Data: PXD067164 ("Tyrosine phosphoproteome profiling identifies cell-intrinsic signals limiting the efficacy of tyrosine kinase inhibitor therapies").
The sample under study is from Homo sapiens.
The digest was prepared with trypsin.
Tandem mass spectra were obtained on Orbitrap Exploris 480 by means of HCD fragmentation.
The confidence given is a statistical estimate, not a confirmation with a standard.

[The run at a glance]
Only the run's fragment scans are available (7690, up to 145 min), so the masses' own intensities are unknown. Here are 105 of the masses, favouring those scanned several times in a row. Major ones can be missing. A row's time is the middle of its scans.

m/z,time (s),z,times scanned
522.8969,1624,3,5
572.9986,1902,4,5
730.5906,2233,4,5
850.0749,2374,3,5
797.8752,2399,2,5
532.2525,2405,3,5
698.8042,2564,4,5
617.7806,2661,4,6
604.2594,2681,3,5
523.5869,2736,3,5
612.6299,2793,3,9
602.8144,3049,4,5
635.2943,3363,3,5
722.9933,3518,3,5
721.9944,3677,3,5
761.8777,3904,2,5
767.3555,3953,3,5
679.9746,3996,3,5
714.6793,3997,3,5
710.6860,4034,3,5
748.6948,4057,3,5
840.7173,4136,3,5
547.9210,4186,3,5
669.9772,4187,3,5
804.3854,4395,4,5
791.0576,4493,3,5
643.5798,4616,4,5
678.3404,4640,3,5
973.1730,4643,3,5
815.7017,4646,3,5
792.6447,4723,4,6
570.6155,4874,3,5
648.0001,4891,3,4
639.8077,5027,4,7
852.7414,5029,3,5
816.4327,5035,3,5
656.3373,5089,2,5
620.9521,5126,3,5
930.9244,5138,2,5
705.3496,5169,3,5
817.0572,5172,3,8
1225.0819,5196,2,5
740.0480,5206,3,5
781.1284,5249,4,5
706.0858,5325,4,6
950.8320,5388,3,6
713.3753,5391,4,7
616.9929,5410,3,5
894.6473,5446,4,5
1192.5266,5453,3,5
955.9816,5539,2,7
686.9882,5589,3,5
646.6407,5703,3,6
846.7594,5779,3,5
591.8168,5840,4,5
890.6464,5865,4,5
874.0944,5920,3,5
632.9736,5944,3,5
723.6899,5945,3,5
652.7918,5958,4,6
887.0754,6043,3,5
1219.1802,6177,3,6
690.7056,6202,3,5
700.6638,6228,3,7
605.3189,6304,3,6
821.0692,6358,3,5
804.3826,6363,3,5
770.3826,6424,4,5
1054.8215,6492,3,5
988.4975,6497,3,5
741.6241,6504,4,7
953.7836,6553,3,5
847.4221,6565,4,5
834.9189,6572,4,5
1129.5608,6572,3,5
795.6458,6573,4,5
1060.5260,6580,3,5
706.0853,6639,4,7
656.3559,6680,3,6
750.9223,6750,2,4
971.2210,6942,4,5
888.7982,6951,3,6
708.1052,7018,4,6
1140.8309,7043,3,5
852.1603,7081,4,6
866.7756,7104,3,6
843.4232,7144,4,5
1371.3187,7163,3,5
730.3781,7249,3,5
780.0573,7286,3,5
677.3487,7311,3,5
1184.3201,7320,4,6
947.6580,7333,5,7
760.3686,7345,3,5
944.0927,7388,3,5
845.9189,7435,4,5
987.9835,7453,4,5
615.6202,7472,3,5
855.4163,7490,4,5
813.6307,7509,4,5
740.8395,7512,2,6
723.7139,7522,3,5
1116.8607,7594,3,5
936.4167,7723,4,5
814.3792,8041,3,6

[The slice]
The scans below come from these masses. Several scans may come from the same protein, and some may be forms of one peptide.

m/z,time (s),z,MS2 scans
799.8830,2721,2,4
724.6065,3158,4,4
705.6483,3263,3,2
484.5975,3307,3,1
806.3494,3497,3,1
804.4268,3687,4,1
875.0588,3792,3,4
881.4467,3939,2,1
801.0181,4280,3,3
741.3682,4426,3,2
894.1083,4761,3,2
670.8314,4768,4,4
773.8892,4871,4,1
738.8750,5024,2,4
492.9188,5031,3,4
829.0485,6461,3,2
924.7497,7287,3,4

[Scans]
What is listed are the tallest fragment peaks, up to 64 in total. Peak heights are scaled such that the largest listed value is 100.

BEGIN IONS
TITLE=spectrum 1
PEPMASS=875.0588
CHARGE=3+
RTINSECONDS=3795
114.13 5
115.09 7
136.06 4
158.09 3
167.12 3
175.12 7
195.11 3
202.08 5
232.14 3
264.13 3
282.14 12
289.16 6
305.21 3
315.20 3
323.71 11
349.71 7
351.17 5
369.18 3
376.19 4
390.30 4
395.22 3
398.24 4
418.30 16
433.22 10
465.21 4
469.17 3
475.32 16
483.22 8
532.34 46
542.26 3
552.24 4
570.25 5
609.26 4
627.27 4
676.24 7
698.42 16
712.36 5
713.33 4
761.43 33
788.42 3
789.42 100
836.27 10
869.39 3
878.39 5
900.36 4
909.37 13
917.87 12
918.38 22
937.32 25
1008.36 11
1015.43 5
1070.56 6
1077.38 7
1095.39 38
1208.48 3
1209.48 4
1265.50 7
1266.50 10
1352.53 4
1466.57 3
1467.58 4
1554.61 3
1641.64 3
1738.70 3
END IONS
Top candidate: (tmtpro)-LGGPC(cam)PPSSNSGISATC(cam)Y(ph)GSGGR
P(correct): 0.99
Also possible: none found
From: Protein TMEPAI (PMEPA1, Q969W9)
Interpreted peaks: 789.42 [b5], 532.34 [b3], 1095.39 [y10], 761.43 [a5], 937.32 [y8], 918.38 [y18²⁺ iso1], 418.30 [b1], 475.32 [b2], 917.87 [y18²⁺], 282.14 [internal PPS], 1008.36 [y9], 433.22 [y5], 836.27 [y7], 1266.50 [y12 iso1], 483.22 [internal PPSSN], 676.24 [y6], 1077.38 [y10-H2O], 175.12 [y1], 1265.50 [y12], 289.16 [y3], 1070.56 [b8], 202.08 [internal SN], 570.25 [internal PPSSNS], 1467.58 [y14 iso1], 1209.48 [y11 iso1], 1352.53 [y13], 390.30 [a1], 376.19 [y4], 1466.57 [y14], 869.39 [precursor-NH3³⁺], 1208.48 [y11], 369.18 [internal PPSS], 264.13 [internal PPS-H2O], 167.12 [internal PP-CO], 469.17 [y8²⁺], 195.11 [internal PP], 158.09 [y1-NH3], 232.14 [y2], 305.21 [intact tag]

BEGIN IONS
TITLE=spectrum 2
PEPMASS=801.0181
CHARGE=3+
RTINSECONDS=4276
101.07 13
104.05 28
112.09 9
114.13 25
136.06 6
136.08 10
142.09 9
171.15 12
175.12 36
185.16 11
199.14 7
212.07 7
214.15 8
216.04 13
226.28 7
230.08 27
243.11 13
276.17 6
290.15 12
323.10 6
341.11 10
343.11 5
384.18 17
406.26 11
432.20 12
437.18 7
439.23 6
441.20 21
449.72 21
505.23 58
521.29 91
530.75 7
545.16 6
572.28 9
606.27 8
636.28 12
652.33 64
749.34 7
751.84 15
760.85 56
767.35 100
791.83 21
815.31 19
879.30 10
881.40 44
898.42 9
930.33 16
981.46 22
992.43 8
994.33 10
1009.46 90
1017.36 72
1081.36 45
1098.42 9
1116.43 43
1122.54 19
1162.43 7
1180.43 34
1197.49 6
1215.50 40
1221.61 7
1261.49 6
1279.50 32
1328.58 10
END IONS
Top candidate: (tmtpro)-TDMDNQIVVSDY(ph)AQM(ox)DR
P(correct): 0.99
Also possible: none found
From: T-complex protein 1 subunit delta (CCT4, P50991)
Interpreted peaks: 767.35 [b4], 521.29 [b2], 1009.46 [b6], 1017.36 [y8-CH4SO], 652.33 [b3], 1081.36 [y8], 881.40 [b5], 1116.43 [y9-CH4SO], 1215.50 [y10-CH4SO], 175.12 [y1], 1180.43 [y9], 1279.50 [y10], 104.05 [imm M], 230.08 [internal DN], 981.46 [a6], 1122.54 [b7], 815.31 [y6-CH4SO], 930.33 [y7-CH4SO], 216.04 [imm Y(ph)], 243.11 [internal NQ], 101.07 [imm Q], 171.15 [internal VV-CO], 290.15 [y2], 636.28 [y5], 406.26 [b1], 136.08 [imm Y], 879.30 [y6], 1328.58 [y11-CH4SO], 994.33 [y7], 112.09 [imm R-NH3], 572.28 [y5-CH4SO], 992.43 [b6-NH3], 749.34 [b4-H2O], 1221.61 [b8], 437.18 [y3], 199.14 [internal VV], 1162.43 [y9-H2O], 1261.49 [y10-H2O], 545.16 [internal VSDY(ph)]

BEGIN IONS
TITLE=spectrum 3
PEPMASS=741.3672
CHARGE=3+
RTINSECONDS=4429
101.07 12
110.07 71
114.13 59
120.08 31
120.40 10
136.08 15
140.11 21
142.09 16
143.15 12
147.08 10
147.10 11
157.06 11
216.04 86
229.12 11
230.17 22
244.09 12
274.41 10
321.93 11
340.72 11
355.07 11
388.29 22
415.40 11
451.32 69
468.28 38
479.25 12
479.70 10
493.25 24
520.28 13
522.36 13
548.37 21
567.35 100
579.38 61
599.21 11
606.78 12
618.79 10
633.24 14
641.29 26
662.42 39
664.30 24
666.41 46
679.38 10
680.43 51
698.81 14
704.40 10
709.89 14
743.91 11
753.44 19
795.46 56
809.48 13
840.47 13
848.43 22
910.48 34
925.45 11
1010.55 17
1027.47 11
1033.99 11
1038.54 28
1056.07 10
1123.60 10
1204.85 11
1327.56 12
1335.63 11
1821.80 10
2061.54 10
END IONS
Top candidate: (tmtpro)-YVLDDQY(ph)TSSSGAK(tmtpro)
P(correct): 0.98
Also possible: none found
From: Tyrosine-protein kinase Tec (TEC, P42680)
Interpreted peaks: 567.35 [b2], 216.04 [imm Y(ph)], 451.32 [y1], 579.38 [y3], 795.46 [b4], 680.43 [b3], 666.41 [y4], 662.42 [b3-H2O], 468.28 [b1], 910.48 [b5], 1038.54 [b6], 753.44 [y5], 1010.55 [a6], 136.08 [imm Y], 840.47 [y6], 522.36 [y2], 101.07 [imm Q], 244.09 [internal DQ], 229.12 [internal LD]

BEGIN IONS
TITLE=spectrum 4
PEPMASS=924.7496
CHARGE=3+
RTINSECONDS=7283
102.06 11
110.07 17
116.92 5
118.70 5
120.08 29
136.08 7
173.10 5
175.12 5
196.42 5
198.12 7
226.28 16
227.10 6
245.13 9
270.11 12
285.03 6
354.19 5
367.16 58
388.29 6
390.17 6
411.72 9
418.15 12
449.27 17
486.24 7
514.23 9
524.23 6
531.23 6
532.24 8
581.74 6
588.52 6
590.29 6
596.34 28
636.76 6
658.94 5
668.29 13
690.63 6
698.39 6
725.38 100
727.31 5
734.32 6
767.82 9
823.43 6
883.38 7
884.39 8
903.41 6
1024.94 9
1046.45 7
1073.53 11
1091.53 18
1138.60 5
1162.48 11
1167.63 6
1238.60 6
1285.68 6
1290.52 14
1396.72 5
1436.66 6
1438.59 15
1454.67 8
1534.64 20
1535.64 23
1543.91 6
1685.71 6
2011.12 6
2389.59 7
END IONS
Top candidate: (tmtpro)-SGFEPPGDFPFEDYSQHIY(ph)R
P(correct): 0.99
Also possible: none found
From: Formin-binding protein 1-like (FNBP1L, Q5T0N5)
Interpreted peaks: 725.38 [b4], 367.16 [internal PPGD], 120.08 [imm F], 596.34 [b3], 1535.64 [y11 iso1], 1534.64 [y11], 1091.53 [b8], 110.07 [imm H], 449.27 [b2], 1290.52 [y9], 668.29 [y4], 418.15 [y2], 270.11 [internal PGD], 1162.48 [y18²⁺], 1073.53 [b8-H2O], 102.06 [imm E], 767.82 [y11²⁺], 514.23 [internal PPGDF], 245.13 [internal FP], 136.08 [imm Y], 883.38 [y6], 1046.45 [y7], 531.23 [y3], 1238.60 [b9], 390.17 [y5-NH3²⁺], 636.76 [y9-H2O²⁺], 227.10 [internal EP], 175.12 [y1]

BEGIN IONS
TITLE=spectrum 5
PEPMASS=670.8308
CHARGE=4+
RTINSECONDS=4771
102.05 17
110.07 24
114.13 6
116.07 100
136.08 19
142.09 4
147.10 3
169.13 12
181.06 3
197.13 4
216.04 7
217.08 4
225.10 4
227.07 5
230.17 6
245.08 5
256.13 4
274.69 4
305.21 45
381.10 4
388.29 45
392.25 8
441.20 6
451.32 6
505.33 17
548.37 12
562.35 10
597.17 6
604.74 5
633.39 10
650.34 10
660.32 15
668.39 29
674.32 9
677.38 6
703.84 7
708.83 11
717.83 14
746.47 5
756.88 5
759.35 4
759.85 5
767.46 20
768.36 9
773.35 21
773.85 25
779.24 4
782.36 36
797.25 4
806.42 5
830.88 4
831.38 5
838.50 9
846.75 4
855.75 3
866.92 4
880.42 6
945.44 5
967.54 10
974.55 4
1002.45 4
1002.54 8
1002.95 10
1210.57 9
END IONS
Top candidate: (tmtpro)-SLYVAEY(ph)HSEPVEDEK(tmtpro)P
P(correct): 0.99
Also possible: none found
From: Probable ATP-dependent RNA helicase DDX6 (DDX6, P26196)
Interpreted peaks: 116.07 [y1], 305.21 [intact tag], 782.36 [b10²⁺], 668.39 [b3], 773.85 [b10-H2O²⁺ iso1], 110.07 [imm H], 773.35 [b10-H2O²⁺], 767.46 [b4], 136.08 [imm Y], 102.05 [imm E], 505.33 [b2], 717.83 [b9²⁺], 169.13 [internal PV-CO], 548.37 [y2], 708.83 [b9-H2O²⁺], 1002.95 [b14²⁺ iso1], 967.54 [b6], 562.35 [internal EK(tmtpro)], 838.50 [b5], 674.32 [b8²⁺], 1210.57 [b7], 1002.54 [y6-H2O], 392.25 [b1], 216.04 [imm Y(ph)], 677.38 [internal DEK(tmtpro)], 880.42 [b12²⁺], 441.20 [internal PVED], 597.17 [internal EY(ph)HS], 831.38 [b11²⁺ iso1], 806.42 [internal EDEK(tmtpro)], 227.07 [internal ED-H2O], 245.08 [internal ED], 1002.45 [b14²⁺], 381.10 [internal Y(ph)H], 830.88 [b11²⁺], 197.13 [internal PV], 274.69 [y2²⁺], 225.10 [internal HS], 217.08 [internal SE], 855.75 [b16³⁺]

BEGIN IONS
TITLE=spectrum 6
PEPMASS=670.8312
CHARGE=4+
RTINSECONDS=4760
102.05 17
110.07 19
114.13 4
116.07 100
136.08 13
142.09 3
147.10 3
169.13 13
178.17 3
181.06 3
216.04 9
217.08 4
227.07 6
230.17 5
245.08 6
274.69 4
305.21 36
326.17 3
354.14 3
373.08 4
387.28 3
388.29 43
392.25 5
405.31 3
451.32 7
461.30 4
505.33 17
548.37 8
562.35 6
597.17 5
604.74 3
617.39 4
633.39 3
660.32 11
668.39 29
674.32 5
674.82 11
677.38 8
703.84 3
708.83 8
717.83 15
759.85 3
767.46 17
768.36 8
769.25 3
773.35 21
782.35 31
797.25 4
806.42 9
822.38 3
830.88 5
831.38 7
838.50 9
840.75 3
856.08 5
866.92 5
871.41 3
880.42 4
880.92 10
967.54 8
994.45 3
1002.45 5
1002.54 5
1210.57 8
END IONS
The same precursor as scan 5 and at about the same time. The peaks in common include scan 5's b9²⁺, b10²⁺, b11²⁺, b12²⁺, b14²⁺, y1, y2 and y2²⁺.
Top candidate: (tmtpro)-SLYVAEY(ph)HSEPVEDEK(tmtpro)P
P(correct): 0.99
Also possible: none found
From: Probable ATP-dependent RNA helicase DDX6 (DDX6, P26196)
Interpreted peaks: 116.07 [y1], 305.21 [intact tag], 782.35 [b10²⁺], 668.39 [b3], 773.35 [b10-H2O²⁺], 110.07 [imm H], 505.33 [b2], 102.05 [imm E], 767.46 [b4], 717.83 [b9²⁺], 136.08 [imm Y], 806.42 [internal EDEK(tmtpro)], 838.50 [b5], 216.04 [imm Y(ph)], 708.83 [b9-H2O²⁺], 967.54 [b6], 1210.57 [b7], 677.38 [internal DEK(tmtpro)], 548.37 [y2], 831.38 [b11²⁺ iso1], 227.07 [internal ED-H2O], 562.35 [internal EK(tmtpro)], 245.08 [internal ED], 1002.54 [y6-H2O], 674.32 [b8²⁺], 1002.45 [b14²⁺], 830.88 [b11²⁺], 597.17 [internal EY(ph)HS], 392.25 [b1], 880.42 [b12²⁺], 217.08 [internal SE], 274.69 [y2²⁺], 373.08 [internal EY(ph)], 871.41 [b12-H2O²⁺], 354.14 [internal HSE], 326.17 [internal EPV]

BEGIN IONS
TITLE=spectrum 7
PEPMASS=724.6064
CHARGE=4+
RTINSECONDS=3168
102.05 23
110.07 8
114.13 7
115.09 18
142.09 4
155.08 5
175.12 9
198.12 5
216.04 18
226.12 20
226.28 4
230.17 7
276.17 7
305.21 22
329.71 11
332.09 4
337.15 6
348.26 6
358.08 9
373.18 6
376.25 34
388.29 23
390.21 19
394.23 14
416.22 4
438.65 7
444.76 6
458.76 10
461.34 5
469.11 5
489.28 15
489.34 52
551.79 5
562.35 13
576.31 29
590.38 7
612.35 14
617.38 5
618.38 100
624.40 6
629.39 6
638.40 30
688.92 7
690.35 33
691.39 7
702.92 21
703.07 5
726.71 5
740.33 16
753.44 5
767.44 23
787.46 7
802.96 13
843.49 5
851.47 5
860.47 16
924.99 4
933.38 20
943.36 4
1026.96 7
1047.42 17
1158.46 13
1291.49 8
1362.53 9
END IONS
Top candidate: (tmtpro)-AIEPQK(tmtpro)EEADENY(ph)NSVNTR
P(correct): 0.99
Also possible: none found
From: Syntaxin-4 (STX4, Q12846)
Interpreted peaks: 618.38 [b3], 489.34 [b2], 376.25 [b1], 690.35 [y6], 638.40 [b6²⁺], 576.31 [y5], 102.05 [imm E], 767.44 [b8²⁺], 305.21 [intact tag], 702.92 [b7²⁺], 933.38 [y7], 226.12 [internal PQ], 390.21 [y3], 216.04 [imm Y(ph)], 1047.42 [y8], 860.47 [b10²⁺], 489.28 [y4], 562.35 [internal K(tmtpro)E], 802.96 [b9²⁺], 1158.46 [y9-H2O], 358.08 [internal NY(ph)], 175.12 [y1], 1362.53 [y11], 1291.49 [y10], 590.38 [a3], 787.46 [internal EPQK(tmtpro)], 1026.96 [y14²⁺], 691.39 [internal K(tmtpro)EE], 276.17 [y2], 629.39 [b6-H2O²⁺], 373.18 [y3-NH3], 348.26 [a1], 851.47 [b10-H2O²⁺], 461.34 [a2], 198.12 [internal PQ-CO], 843.49 [b5], 924.99 [b11²⁺]

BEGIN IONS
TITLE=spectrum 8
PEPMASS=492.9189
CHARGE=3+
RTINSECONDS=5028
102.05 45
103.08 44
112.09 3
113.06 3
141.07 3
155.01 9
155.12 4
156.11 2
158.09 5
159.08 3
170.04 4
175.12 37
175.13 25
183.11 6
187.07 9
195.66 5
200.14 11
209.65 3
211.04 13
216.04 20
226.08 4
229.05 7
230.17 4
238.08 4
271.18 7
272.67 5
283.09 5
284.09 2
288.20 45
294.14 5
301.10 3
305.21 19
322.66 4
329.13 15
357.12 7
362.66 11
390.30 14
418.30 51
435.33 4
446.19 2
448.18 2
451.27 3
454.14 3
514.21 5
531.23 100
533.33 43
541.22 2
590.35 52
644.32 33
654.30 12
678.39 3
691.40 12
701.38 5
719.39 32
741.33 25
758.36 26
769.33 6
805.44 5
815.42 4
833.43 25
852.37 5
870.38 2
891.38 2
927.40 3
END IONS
Top candidate: (tmtpro)-LDGENIY(ph)IR
P(correct): 0.99
Also possible: none found
From: Protein 4.1 (EPB41, P11171)
Interpreted peaks: 531.23 [y3], 590.35 [b3], 418.30 [b1], 102.05 [imm E], 288.20 [y2], 533.33 [b2], 175.12 [y1], 644.32 [y4], 719.39 [b4], 758.36 [y5], 833.43 [b5], 741.33 [y5-NH3], 216.04 [imm Y(ph)], 305.21 [intact tag], 329.13 [internal IY(ph)-CO], 390.30 [a1], 691.40 [a4], 187.07 [internal GE], 357.12 [internal IY(ph)], 271.18 [y2-NH3], 805.44 [a5], 158.09 [y1-NH3], 701.38 [b4-H2O], 514.21 [y3-NH3], 322.66 [y4²⁺], 815.42 [b5-H2O], 159.08 [internal GE-CO], 112.09 [imm R-NH3], 927.40 [y7-NH3], 870.38 [y6-NH3]

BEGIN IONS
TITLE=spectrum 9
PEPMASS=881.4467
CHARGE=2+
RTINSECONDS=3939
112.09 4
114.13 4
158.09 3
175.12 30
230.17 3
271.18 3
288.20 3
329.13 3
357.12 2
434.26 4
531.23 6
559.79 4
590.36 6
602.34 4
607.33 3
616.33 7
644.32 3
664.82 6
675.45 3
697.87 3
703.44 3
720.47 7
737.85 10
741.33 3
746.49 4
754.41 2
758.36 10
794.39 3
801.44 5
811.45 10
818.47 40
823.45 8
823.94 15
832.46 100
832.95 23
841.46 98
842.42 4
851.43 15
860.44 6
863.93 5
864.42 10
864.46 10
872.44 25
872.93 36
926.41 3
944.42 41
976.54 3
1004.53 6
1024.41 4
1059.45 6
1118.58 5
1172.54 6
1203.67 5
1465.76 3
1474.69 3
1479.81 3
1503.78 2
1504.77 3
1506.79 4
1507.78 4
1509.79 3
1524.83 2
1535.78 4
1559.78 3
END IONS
Against scan 8, this peptide measures about 285.14 Da heavier. Shared peaks include scan 8's y1, y2, y3, y4 and y5. Shifted by that mass: scan 8's b1 to 703.44 (b3 here), b2 to 818.47 (b4 here), b4 to 1004.53 (b6 here), b5 to 1118.58 (b7 here).
Top candidate: (tmtpro)-ERLDGENIY(ph)IR
P(correct): 0.99
Also possible: none found
From: Protein 4.1 (EPB41, P11171)
Interpreted peaks: 832.46 [precursor-H3PO4²⁺], 944.42 [y7], 818.47 [b4], 872.93 [precursor-NH3²⁺], 175.12 [y1], 872.44 [precursor-H2O²⁺], 758.36 [y5], 737.85 [b9²⁺], 616.33 [b8²⁺], 664.82 [y10²⁺], 590.36 [b2], 1172.54 [y9], 1004.53 [b6], 1059.45 [y8], 531.23 [y3], 801.44 [b4-NH3], 1118.58 [b7], 434.26 [b1], 559.79 [b7²⁺], 112.09 [imm R-NH3], 644.32 [y4], 741.33 [y5-NH3], 794.39 [b10²⁺], 675.45 [a3], 976.54 [a6], 271.18 [y2-NH3], 288.20 [y2], 158.09 [y1-NH3], 1474.69 [b9], 926.41 [y7-H2O], 703.44 [b3], 329.13 [internal IY(ph)-CO], 607.33 [b8-H2O²⁺], 357.12 [internal IY(ph)]

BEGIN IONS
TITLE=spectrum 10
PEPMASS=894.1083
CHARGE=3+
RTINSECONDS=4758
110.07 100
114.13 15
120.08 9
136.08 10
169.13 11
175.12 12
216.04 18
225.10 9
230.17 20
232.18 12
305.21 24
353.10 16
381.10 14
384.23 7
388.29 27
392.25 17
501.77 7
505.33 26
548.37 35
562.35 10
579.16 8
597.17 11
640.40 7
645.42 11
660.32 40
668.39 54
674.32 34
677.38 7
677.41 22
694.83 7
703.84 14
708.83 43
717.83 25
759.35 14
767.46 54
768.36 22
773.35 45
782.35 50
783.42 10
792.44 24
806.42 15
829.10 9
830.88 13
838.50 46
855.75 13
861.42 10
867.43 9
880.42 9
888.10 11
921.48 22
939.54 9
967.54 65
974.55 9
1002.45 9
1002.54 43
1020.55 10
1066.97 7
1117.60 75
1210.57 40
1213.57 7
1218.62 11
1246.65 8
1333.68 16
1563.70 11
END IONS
The same neutral mass as scan 6, at another charge and at about the same time. Recurring here: that scan's b7, b8²⁺, b9²⁺, b10²⁺, b11²⁺, b12²⁺, b14²⁺ and y2.
Top candidate: (tmtpro)-SLYVAEY(ph)HSEPVEDEK(tmtpro)P
P(correct): 0.99
Also possible: none found
From: Probable ATP-dependent RNA helicase DDX6 (DDX6, P26196)
Interpreted peaks: 110.07 [imm H], 1117.60 [y7], 967.54 [b6], 767.46 [b4], 668.39 [b3], 782.35 [b10²⁺], 838.50 [b5], 773.35 [b10-H2O²⁺], 1002.54 [y6-H2O], 708.83 [b9-H2O²⁺], 1210.57 [b7], 548.37 [y2], 674.32 [b8²⁺], 505.33 [b2], 717.83 [b9²⁺], 305.21 [intact tag], 792.44 [y4], 921.48 [y5], 677.41 [y3], 216.04 [imm Y(ph)], 392.25 [b1], 1333.68 [y9], 353.10 [internal Y(ph)H-CO], 806.42 [internal EDEK(tmtpro)], 381.10 [internal Y(ph)H], 830.88 [b11²⁺], 1563.70 [b10], 597.17 [internal EY(ph)HS], 888.10 [precursor-H2O³⁺], 562.35 [internal EK(tmtpro)], 1020.55 [y6], 136.08 [imm Y], 939.54 [a6], 880.42 [b12²⁺], 1002.45 [b14²⁺], 225.10 [internal HS], 1246.65 [y8], 677.38 [internal DEK(tmtpro)], 640.40 [a3], 501.77 [y6-H2O²⁺], 1066.97 [b15²⁺]

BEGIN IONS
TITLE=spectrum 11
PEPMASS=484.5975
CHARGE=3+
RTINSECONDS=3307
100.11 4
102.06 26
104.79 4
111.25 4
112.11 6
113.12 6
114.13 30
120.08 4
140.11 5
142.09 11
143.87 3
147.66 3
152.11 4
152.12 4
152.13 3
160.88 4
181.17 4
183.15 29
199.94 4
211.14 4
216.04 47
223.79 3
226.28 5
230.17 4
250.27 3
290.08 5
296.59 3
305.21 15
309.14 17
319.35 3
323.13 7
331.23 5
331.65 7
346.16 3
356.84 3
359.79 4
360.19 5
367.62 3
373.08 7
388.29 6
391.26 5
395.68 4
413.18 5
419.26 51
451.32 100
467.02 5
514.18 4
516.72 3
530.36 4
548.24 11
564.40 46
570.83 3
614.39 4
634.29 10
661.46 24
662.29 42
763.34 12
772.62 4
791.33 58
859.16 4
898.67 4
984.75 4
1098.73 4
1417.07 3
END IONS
Top candidate: (tmtpro)-T(ph)MSSPIK(tmtpro)
P(correct): 0.30
Also possible: (tmtpro)-TMSS(ph)PIK(tmtpro) (confidence 0.20); (tmtpro)-TMS(ph)SPIK(tmtpro) (confidence 0.15)
From: Ankyrin-3 (ANK3, Q12955), if the peptide is right
Interpreted peaks (first sequence): 451.32 [y1], 791.33 [b4], 564.40 [y2], 661.46 [y3], 305.21 [intact tag], 763.34 [a4], 331.23 [y3²⁺]

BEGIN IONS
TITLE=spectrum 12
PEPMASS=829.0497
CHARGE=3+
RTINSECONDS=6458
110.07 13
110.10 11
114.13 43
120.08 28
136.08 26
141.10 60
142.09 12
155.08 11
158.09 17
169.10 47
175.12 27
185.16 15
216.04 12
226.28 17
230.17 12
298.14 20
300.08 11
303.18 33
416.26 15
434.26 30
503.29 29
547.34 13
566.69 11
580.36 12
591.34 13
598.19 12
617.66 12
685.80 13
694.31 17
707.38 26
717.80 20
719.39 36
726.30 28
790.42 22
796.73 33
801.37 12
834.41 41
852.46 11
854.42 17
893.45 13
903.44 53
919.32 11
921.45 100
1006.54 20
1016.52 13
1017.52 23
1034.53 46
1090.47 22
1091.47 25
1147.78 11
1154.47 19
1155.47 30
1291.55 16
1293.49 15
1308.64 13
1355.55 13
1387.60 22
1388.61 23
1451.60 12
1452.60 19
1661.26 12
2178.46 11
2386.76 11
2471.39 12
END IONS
Top candidate: (tmtpro)-ELGDDSLPAEGY(ph)M(ox)GFSLGAR
P(correct): 0.99
Also possible: none found
From: Ankyrin-3 (ANK3, Q12955)
Interpreted peaks: 921.45 [b6], 141.10 [internal PA-CO], 903.44 [b6-H2O], 169.10 [internal PA], 1034.53 [b7], 834.41 [b5], 719.39 [b4], 303.18 [y3], 434.26 [b1], 503.29 [y5], 726.30 [y13²⁺], 120.08 [imm F], 175.12 [y1], 707.38 [y7], 136.08 [imm Y], 1091.47 [y10-CH4SO iso1], 1388.61 [y13-CH4SO iso1], 1090.47 [y10-CH4SO], 1387.60 [y13-CH4SO], 790.42 [y8-CH4SO], 1006.54 [a7], 298.14 [internal PAE], 1154.47 [y10], 1452.60 [y13 iso1], 158.09 [y1-NH3], 854.42 [y8], 694.31 [y13-CH4SO²⁺], 416.26 [y4], 547.34 [b2], 893.45 [a6], 1016.52 [b7-H2O], 598.19 [internal PAEGY(ph)], 1451.60 [y13], 216.04 [imm Y(ph)]

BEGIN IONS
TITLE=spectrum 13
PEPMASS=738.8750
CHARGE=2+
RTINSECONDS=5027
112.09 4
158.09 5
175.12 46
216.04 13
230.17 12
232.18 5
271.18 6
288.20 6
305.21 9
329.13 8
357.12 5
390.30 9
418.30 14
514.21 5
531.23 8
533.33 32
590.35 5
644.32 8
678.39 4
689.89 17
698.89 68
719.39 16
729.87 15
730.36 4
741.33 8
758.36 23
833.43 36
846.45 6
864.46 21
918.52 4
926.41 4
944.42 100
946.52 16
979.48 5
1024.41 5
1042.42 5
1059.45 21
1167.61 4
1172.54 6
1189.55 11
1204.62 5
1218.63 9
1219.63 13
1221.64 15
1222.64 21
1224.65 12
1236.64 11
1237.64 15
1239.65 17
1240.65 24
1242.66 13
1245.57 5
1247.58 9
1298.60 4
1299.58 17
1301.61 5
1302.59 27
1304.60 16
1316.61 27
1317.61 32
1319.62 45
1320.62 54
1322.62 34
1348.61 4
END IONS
Same neutral mass as scan 8, in a different charge state and at about the same time. Recurring here: that scan's b3, b4, b5, y1, y2, y3, y4 and y5.
Top candidate: (tmtpro)-LDGENIY(ph)IR
P(correct): 0.99
Also possible: none found
From: Protein 4.1 (EPB41, P11171)
Interpreted peaks: 944.42 [y7], 175.12 [y1], 833.43 [b5], 533.33 [b2], 758.36 [y5], 1059.45 [y8], 689.89 [precursor-H3PO4²⁺], 946.52 [b6], 719.39 [b4], 729.87 [precursor-H2O²⁺], 418.30 [b1], 216.04 [imm Y(ph)], 1189.55 [b7], 390.30 [a1], 305.21 [intact tag], 329.13 [internal IY(ph)-CO], 531.23 [y3], 644.32 [y4], 741.33 [y5-NH3], 271.18 [y2-NH3], 288.20 [y2], 514.21 [y3-NH3], 357.12 [internal IY(ph)], 158.09 [y1-NH3], 590.35 [b3], 1042.42 [y8-NH3], 730.36 [precursor-NH3²⁺], 112.09 [imm R-NH3], 926.41 [y7-H2O], 918.52 [a6]

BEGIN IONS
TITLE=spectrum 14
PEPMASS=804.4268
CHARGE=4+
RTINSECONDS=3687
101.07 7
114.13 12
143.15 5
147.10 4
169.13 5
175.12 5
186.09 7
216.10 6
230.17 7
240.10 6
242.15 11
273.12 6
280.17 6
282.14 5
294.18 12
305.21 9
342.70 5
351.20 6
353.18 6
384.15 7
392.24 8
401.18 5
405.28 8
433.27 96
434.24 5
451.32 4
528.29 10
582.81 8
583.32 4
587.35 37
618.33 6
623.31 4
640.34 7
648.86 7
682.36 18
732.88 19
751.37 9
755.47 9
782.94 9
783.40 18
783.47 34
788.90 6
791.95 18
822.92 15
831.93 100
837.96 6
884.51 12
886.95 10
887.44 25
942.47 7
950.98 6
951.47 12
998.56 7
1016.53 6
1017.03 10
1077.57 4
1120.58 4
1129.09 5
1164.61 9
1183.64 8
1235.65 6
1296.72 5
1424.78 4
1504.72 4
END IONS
Top candidate: (tmtpro)-QPGPVTNGQLQQPTTGAASGGY(ph)IK(tmtpro)R
P(correct): 0.99
Also possible: none found
From: Synaptosomal-associated protein 23 (SNAP23, O00161)
Interpreted peaks: 831.93 [y13²⁺], 433.27 [b1], 587.35 [b3], 783.47 [b5], 887.44 [y14-NH3²⁺], 732.88 [y11²⁺], 682.36 [y10²⁺], 783.40 [y12²⁺], 822.92 [y13-H2O²⁺], 951.47 [y15-NH3²⁺], 884.51 [b6], 242.15 [internal QL], 1017.03 [y16²⁺ iso1], 886.95 [y14-H2O²⁺], 305.21 [intact tag], 1164.61 [y7], 755.47 [a5], 405.28 [a1], 1183.64 [b9], 582.81 [y7²⁺], 101.07 [imm Q], 186.09 [internal GQ], 998.56 [b7], 1235.65 [y8], 1016.53 [y16²⁺], 351.20 [internal PGPV], 273.12 [internal TNG], 950.98 [y15-H2O²⁺], 618.33 [y8²⁺], 216.10 [internal TN], 175.12 [y1], 1296.72 [b10], 401.18 [internal TNGQ], 1424.78 [b11], 1077.57 [y6]

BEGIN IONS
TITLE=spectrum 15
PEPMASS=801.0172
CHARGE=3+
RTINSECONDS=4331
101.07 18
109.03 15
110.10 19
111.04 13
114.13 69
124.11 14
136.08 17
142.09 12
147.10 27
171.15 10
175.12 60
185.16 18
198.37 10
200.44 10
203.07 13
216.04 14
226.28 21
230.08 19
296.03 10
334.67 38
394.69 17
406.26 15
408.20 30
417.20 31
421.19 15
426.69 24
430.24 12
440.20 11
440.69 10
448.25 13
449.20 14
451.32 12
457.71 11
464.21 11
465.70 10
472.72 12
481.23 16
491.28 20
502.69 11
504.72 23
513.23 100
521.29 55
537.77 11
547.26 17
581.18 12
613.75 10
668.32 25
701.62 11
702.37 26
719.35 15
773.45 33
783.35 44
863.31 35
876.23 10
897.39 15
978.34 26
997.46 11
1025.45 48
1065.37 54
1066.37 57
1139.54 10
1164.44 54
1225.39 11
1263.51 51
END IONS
Same precursor as scan 2. A modification may sit on another residue here, which would move the fragments between the two sites. Shared peaks include that scan's b1, b2 and y1.
Top candidate: (tmtpro)-TDM(ox)DNQIVVSDY(ph)AQMDR
P(correct): 0.99
Also possible: none found
From: T-complex protein 1 subunit delta (CCT4, P50991)
Interpreted peaks: 175.12 [y1], 1066.37 [y8 iso1], 521.29 [b2], 1065.37 [y8], 1164.44 [y9], 1263.51 [y10], 1025.45 [b6], 783.35 [b4], 863.31 [y6], 978.34 [y7], 668.32 [b3], 101.07 [imm Q], 136.08 [imm Y], 897.39 [b5], 406.26 [b1], 719.35 [b4-CH4SO], 421.19 [y3], 216.04 [imm Y(ph)], 997.46 [a6]

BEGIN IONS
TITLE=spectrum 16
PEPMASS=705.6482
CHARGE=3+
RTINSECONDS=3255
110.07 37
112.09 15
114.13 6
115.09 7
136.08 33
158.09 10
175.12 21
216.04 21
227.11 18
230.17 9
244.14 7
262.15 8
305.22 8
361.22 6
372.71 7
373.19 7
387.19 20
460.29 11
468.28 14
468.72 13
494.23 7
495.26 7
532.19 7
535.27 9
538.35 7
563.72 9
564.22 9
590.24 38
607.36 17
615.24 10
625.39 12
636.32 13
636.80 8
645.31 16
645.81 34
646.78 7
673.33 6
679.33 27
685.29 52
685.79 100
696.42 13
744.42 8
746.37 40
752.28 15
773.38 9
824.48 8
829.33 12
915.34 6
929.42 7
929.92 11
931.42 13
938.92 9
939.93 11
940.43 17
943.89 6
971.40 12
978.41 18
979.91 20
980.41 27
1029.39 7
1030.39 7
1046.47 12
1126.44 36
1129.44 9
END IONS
Top candidate: (tmtpro)-YYDSRPGGYGYGY(ph)GR
P(correct): 0.85
Also possible: (tmtpro)-YYDSRPGGYGY(ph)GYGR (confidence 0.15)
From: RNA-binding protein 3 (RBM3, P98179)
Interpreted peaks (first sequence): 685.29 [y12²⁺], 746.37 [b3], 1126.44 [y10], 136.08 [imm Y], 175.12 [y1], 216.04 [imm Y(ph)], 752.28 [y6], 112.09 [imm R-NH3], 468.28 [b1], 158.09 [y1-NH3], 564.22 [y10²⁺ iso1], 563.72 [y10²⁺], 535.27 [b6-NH3²⁺], 305.22 [intact tag], 1030.39 [y9 iso1], 532.19 [y4], 495.26 [b5²⁺], 1029.39 [y9], 915.34 [y7], 673.33 [b9-H2O²⁺]

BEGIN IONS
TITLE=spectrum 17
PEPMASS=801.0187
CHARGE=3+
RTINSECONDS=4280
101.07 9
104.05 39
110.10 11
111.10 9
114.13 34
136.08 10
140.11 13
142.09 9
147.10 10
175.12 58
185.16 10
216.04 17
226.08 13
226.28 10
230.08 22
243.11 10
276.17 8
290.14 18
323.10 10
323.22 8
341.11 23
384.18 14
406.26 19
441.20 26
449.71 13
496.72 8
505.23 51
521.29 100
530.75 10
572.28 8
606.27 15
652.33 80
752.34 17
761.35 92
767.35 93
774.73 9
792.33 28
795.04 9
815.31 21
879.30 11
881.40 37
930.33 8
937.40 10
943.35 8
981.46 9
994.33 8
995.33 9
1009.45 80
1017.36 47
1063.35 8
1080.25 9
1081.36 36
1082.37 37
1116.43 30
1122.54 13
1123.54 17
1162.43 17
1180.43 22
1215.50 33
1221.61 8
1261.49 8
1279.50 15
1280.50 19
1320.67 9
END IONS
Same precursor as scan 2 and at about the same time. Recurring here: that scan's b8, y1, y2, y6, y7, y8, y9 and y10.
Top candidate: (tmtpro)-TDMDNQIVVSDY(ph)AQM(ox)DR
P(correct): 0.99
Also possible: none found
From: T-complex protein 1 subunit delta (CCT4, P50991)
Interpreted peaks: 521.29 [b2], 767.35 [b4], 1009.45 [b6], 652.33 [b3], 175.12 [y1], 1017.36 [y8-CH4SO], 104.05 [imm M], 1082.37 [y8 iso1], 881.40 [b5], 1081.36 [y8], 1215.50 [y10-CH4SO], 1116.43 [y9-CH4SO], 230.08 [internal DN], 1180.43 [y9], 815.31 [y6-CH4SO], 406.26 [b1], 1280.50 [y10 iso1], 290.14 [y2], 1162.43 [y9-H2O], 1123.54 [b7 iso1], 216.04 [imm Y(ph)], 1279.50 [y10], 1122.54 [b7], 879.30 [y6], 243.11 [internal NQ], 136.08 [imm Y], 981.46 [a6], 995.33 [y7 iso1], 101.07 [imm Q], 1320.67 [b9], 1063.35 [y8-H2O], 994.33 [y7], 1221.61 [b8], 572.28 [y5-CH4SO], 1261.49 [y10-H2O], 930.33 [y7-CH4SO]

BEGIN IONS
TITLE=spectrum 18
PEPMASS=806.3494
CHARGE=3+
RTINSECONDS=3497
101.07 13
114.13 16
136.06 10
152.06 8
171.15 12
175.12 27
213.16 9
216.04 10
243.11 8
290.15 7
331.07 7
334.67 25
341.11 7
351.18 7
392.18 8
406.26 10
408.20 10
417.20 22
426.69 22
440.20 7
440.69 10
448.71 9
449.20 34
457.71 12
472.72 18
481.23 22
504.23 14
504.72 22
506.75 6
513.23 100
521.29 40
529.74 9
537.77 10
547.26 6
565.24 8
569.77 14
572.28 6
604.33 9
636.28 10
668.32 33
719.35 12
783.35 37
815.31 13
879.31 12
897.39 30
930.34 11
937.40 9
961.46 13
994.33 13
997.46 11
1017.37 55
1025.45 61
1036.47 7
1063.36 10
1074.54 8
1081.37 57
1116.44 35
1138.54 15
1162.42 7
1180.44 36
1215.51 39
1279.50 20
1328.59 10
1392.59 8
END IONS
Compared with scan 17, this peptide measures about 15.99 Da heavier. Recurring here: scan 17's b2, y1, y2, y6, y7, y8, y9 and y10. Moved by the same mass: scan 17's b3 to 668.32, b4 to 783.35, b5 to 897.39, b6 to 1025.45, b7 to 1138.54.
Top candidate: (tmtpro)-TDM(ox)DNQIVVSDY(ph)AQM(ox)DR
P(correct): 0.99
Also possible: none found
From: T-complex protein 1 subunit delta (CCT4, P50991)
Interpreted peaks: 1025.45 [b6], 1081.37 [y8], 1017.37 [y8-CH4SO], 521.29 [b2], 1215.51 [y10-CH4SO], 783.35 [b4], 1180.44 [y9], 1116.44 [y9-CH4SO], 668.32 [b3], 897.39 [b5], 175.12 [y1], 1279.50 [y10], 1138.54 [b7], 101.07 [imm Q], 994.33 [y7], 815.31 [y6-CH4SO], 961.46 [b6-CH4SO], 879.31 [y6], 719.35 [b4-CH4SO], 997.46 [a6], 930.34 [y7-CH4SO], 1328.59 [y11-CH4SO], 406.26 [b1], 636.28 [y5], 216.04 [imm Y(ph)], 1063.36 [y8-H2O], 604.33 [b3-CH4SO], 1392.59 [y11], 565.24 [y4], 1074.54 [b7-CH4SO], 1162.42 [y9-H2O], 290.15 [y2], 572.28 [y5-CH4SO]

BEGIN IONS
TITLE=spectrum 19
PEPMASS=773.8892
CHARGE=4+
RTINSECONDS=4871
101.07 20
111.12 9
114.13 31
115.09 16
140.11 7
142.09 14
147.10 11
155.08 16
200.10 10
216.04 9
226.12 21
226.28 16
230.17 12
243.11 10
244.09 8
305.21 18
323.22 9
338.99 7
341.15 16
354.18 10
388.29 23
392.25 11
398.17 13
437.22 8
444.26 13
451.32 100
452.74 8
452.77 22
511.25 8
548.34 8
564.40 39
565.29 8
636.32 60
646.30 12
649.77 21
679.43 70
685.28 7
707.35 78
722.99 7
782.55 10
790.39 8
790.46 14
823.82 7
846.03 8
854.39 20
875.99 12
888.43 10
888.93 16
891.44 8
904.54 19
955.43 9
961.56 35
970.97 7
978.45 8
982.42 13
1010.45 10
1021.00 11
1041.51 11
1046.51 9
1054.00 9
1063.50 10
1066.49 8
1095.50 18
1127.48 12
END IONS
Top candidate: (tmtpro)-SEDAM(ox)TGDTDK(tmtpro)Y(ph)LGPQDLK(tmtpro)
P(correct): 0.98
Also possible: none found
From: a variant or close relative of Ankyrin-3 (ANK3, Q12955)
Interpreted peaks: 451.32 [y1], 707.35 [b4], 679.43 [y3], 636.32 [b3], 564.40 [y2], 961.56 [y6], 452.77 [y5²⁺], 226.12 [internal PQ], 854.39 [b5], 101.07 [imm Q], 904.54 [y5], 305.21 [intact tag], 341.15 [internal PQD], 155.08 [internal GP], 888.93 [b11²⁺ iso1], 790.46 [y4-NH3], 398.17 [internal GPQD], 444.26 [y5-NH3²⁺], 1127.48 [b8], 392.25 [b1], 888.43 [b11²⁺], 216.04 [imm Y(ph)], 955.43 [b6], 244.09 [internal QD], 548.34 [internal DK(tmtpro)], 1066.49 [b13²⁺], 891.44 [b6-CH4SO], 790.39 [b5-CH4SO]

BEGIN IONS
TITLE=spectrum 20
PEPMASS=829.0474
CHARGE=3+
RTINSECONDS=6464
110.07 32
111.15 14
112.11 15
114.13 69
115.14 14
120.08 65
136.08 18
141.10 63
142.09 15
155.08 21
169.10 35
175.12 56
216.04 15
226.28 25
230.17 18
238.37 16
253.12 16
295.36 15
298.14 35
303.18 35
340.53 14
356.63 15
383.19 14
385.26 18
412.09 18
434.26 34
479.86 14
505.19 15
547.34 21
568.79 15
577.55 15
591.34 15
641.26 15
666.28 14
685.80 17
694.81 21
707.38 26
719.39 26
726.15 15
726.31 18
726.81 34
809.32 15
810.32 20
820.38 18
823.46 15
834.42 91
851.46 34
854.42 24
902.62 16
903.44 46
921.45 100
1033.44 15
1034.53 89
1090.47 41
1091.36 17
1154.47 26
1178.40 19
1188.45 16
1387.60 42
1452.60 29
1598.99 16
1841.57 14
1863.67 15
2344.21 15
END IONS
Same precursor as scan 12 and at about the same time. Shared peaks include scan 12's b6, b7, y1, y3, y7, y8, y10 and y13²⁺.
Top candidate: (tmtpro)-ELGDDSLPAEGY(ph)M(ox)GFSLGAR
P(correct): 0.99
Also possible: none found
From: Ankyrin-3 (ANK3, Q12955)
Interpreted peaks: 921.45 [b6], 834.42 [b5], 1034.53 [b7], 120.08 [imm F], 175.12 [y1], 903.44 [b6-H2O], 1387.60 [y13-CH4SO], 1090.47 [y10-CH4SO], 303.18 [y3], 298.14 [internal PAE], 434.26 [b1], 719.39 [b4], 1154.47 [y10], 707.38 [y7], 854.42 [y8], 547.34 [b2], 136.08 [imm Y], 726.31 [y13²⁺], 216.04 [imm Y(ph)], 1033.44 [y9-CH4SO]

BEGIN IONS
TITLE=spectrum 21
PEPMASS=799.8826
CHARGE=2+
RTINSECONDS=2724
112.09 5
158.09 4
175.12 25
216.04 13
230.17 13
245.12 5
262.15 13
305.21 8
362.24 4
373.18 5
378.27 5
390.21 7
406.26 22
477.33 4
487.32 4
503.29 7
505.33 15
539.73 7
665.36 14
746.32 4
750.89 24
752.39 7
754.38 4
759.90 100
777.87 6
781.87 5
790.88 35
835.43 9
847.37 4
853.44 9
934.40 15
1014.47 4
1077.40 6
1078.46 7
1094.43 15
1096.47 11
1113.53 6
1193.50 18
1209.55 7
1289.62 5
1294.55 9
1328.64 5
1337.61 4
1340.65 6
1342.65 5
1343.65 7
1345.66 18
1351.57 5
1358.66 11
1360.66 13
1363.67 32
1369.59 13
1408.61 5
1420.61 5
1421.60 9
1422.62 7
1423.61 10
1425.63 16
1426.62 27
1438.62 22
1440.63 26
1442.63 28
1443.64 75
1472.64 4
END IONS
Top candidate: (tmtpro)-TVC(cam)STY(ph)LQSR
P(correct): 0.99
Also possible: none found
From: Homeodomain-interacting protein kinase 3 (HIPK3, Q9H422)
Interpreted peaks: 790.88 [precursor-H2O²⁺], 175.12 [y1], 750.89 [precursor-H3PO4²⁺], 406.26 [b1], 1193.50 [y9], 1094.43 [y8], 505.33 [b2], 934.40 [y7], 665.36 [b3], 262.15 [y2], 216.04 [imm Y(ph)], 1096.47 [b6], 853.44 [b5], 835.43 [b5-H2O], 305.21 [intact tag], 1209.55 [b7], 1078.46 [b6-H2O], 390.21 [y3], 752.39 [b4], 503.29 [y4], 1077.40 [y8-NH3], 112.09 [imm R-NH3], 373.18 [y3-NH3], 245.12 [y2-NH3], 378.27 [a1], 746.32 [y5], 477.33 [a2], 158.09 [y1-NH3], 847.37 [y6], 1337.61 [b8], 487.32 [b2-H2O]

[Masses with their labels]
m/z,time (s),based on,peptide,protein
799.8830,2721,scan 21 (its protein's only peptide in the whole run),(tmtpro)-TVC(cam)STY(ph)LQSR,HIPK3 (rests on one peptide)
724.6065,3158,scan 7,(tmtpro)-AIEPQK(tmtpro)EEADENY(ph)NSVNTR,STX4
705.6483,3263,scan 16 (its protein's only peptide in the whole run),(tmtpro)-YYDSRPGGYGYGY(ph)GR (site uncertain),RBM3 (rests on one peptide)
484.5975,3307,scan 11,(tmtpro)-T(ph)MSSPIK(tmtpro) (only a guess),"ANK3, if the peptide is right"
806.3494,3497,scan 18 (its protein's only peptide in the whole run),(tmtpro)-TDM(ox)DNQIVVSDY(ph)AQM(ox)DR,CCT4 (rests on one peptide)
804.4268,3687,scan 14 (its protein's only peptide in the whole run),(tmtpro)-QPGPVTNGQLQQPTTGAASGGY(ph)IK(tmtpro)R,SNAP23 (rests on one peptide)
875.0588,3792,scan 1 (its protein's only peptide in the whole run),(tmtpro)-LGGPC(cam)PPSSNSGISATC(cam)Y(ph)GSGGR,PMEPA1 (rests on one peptide)
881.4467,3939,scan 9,(tmtpro)-ERLDGENIY(ph)IR,EPB41
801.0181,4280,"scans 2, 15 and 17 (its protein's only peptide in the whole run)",(tmtpro)-TDMDNQIVVSDY(ph)AQM(ox)DR,CCT4 (rests on one peptide)
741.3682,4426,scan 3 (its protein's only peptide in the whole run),(tmtpro)-YVLDDQY(ph)TSSSGAK(tmtpro),TEC (rests on one peptide)
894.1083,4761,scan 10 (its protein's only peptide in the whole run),(tmtpro)-SLYVAEY(ph)HSEPVEDEK(tmtpro)P,DDX6 (rests on one peptide)
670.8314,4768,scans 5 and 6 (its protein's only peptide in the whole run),(tmtpro)-SLYVAEY(ph)HSEPVEDEK(tmtpro)P,DDX6 (rests on one peptide)
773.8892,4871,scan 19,(tmtpro)-SEDAM(ox)TGDTDK(tmtpro)Y(ph)LGPQDLK(tmtpro),a variant or close relative of ANK3
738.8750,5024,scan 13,(tmtpro)-LDGENIY(ph)IR,EPB41
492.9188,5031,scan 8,(tmtpro)-LDGENIY(ph)IR,EPB41
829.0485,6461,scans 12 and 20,(tmtpro)-ELGDDSLPAEGY(ph)M(ox)GFSLGAR,ANK3
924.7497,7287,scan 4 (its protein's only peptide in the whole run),(tmtpro)-SGFEPPGDFPFEDYSQHIY(ph)R,FNBP1L (rests on one peptide)

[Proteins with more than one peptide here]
- Scans 8, 9 and 13: 2 peptides of Protein 4.1 (EPB41, P11171). These scans cover residues 652-662 of its 864 residues.
- Scans 12, 19 and 20: 2 peptides of Ankyrin-3 (ANK3, Q12955) or of its close relatives. Scan 11 may belong here too.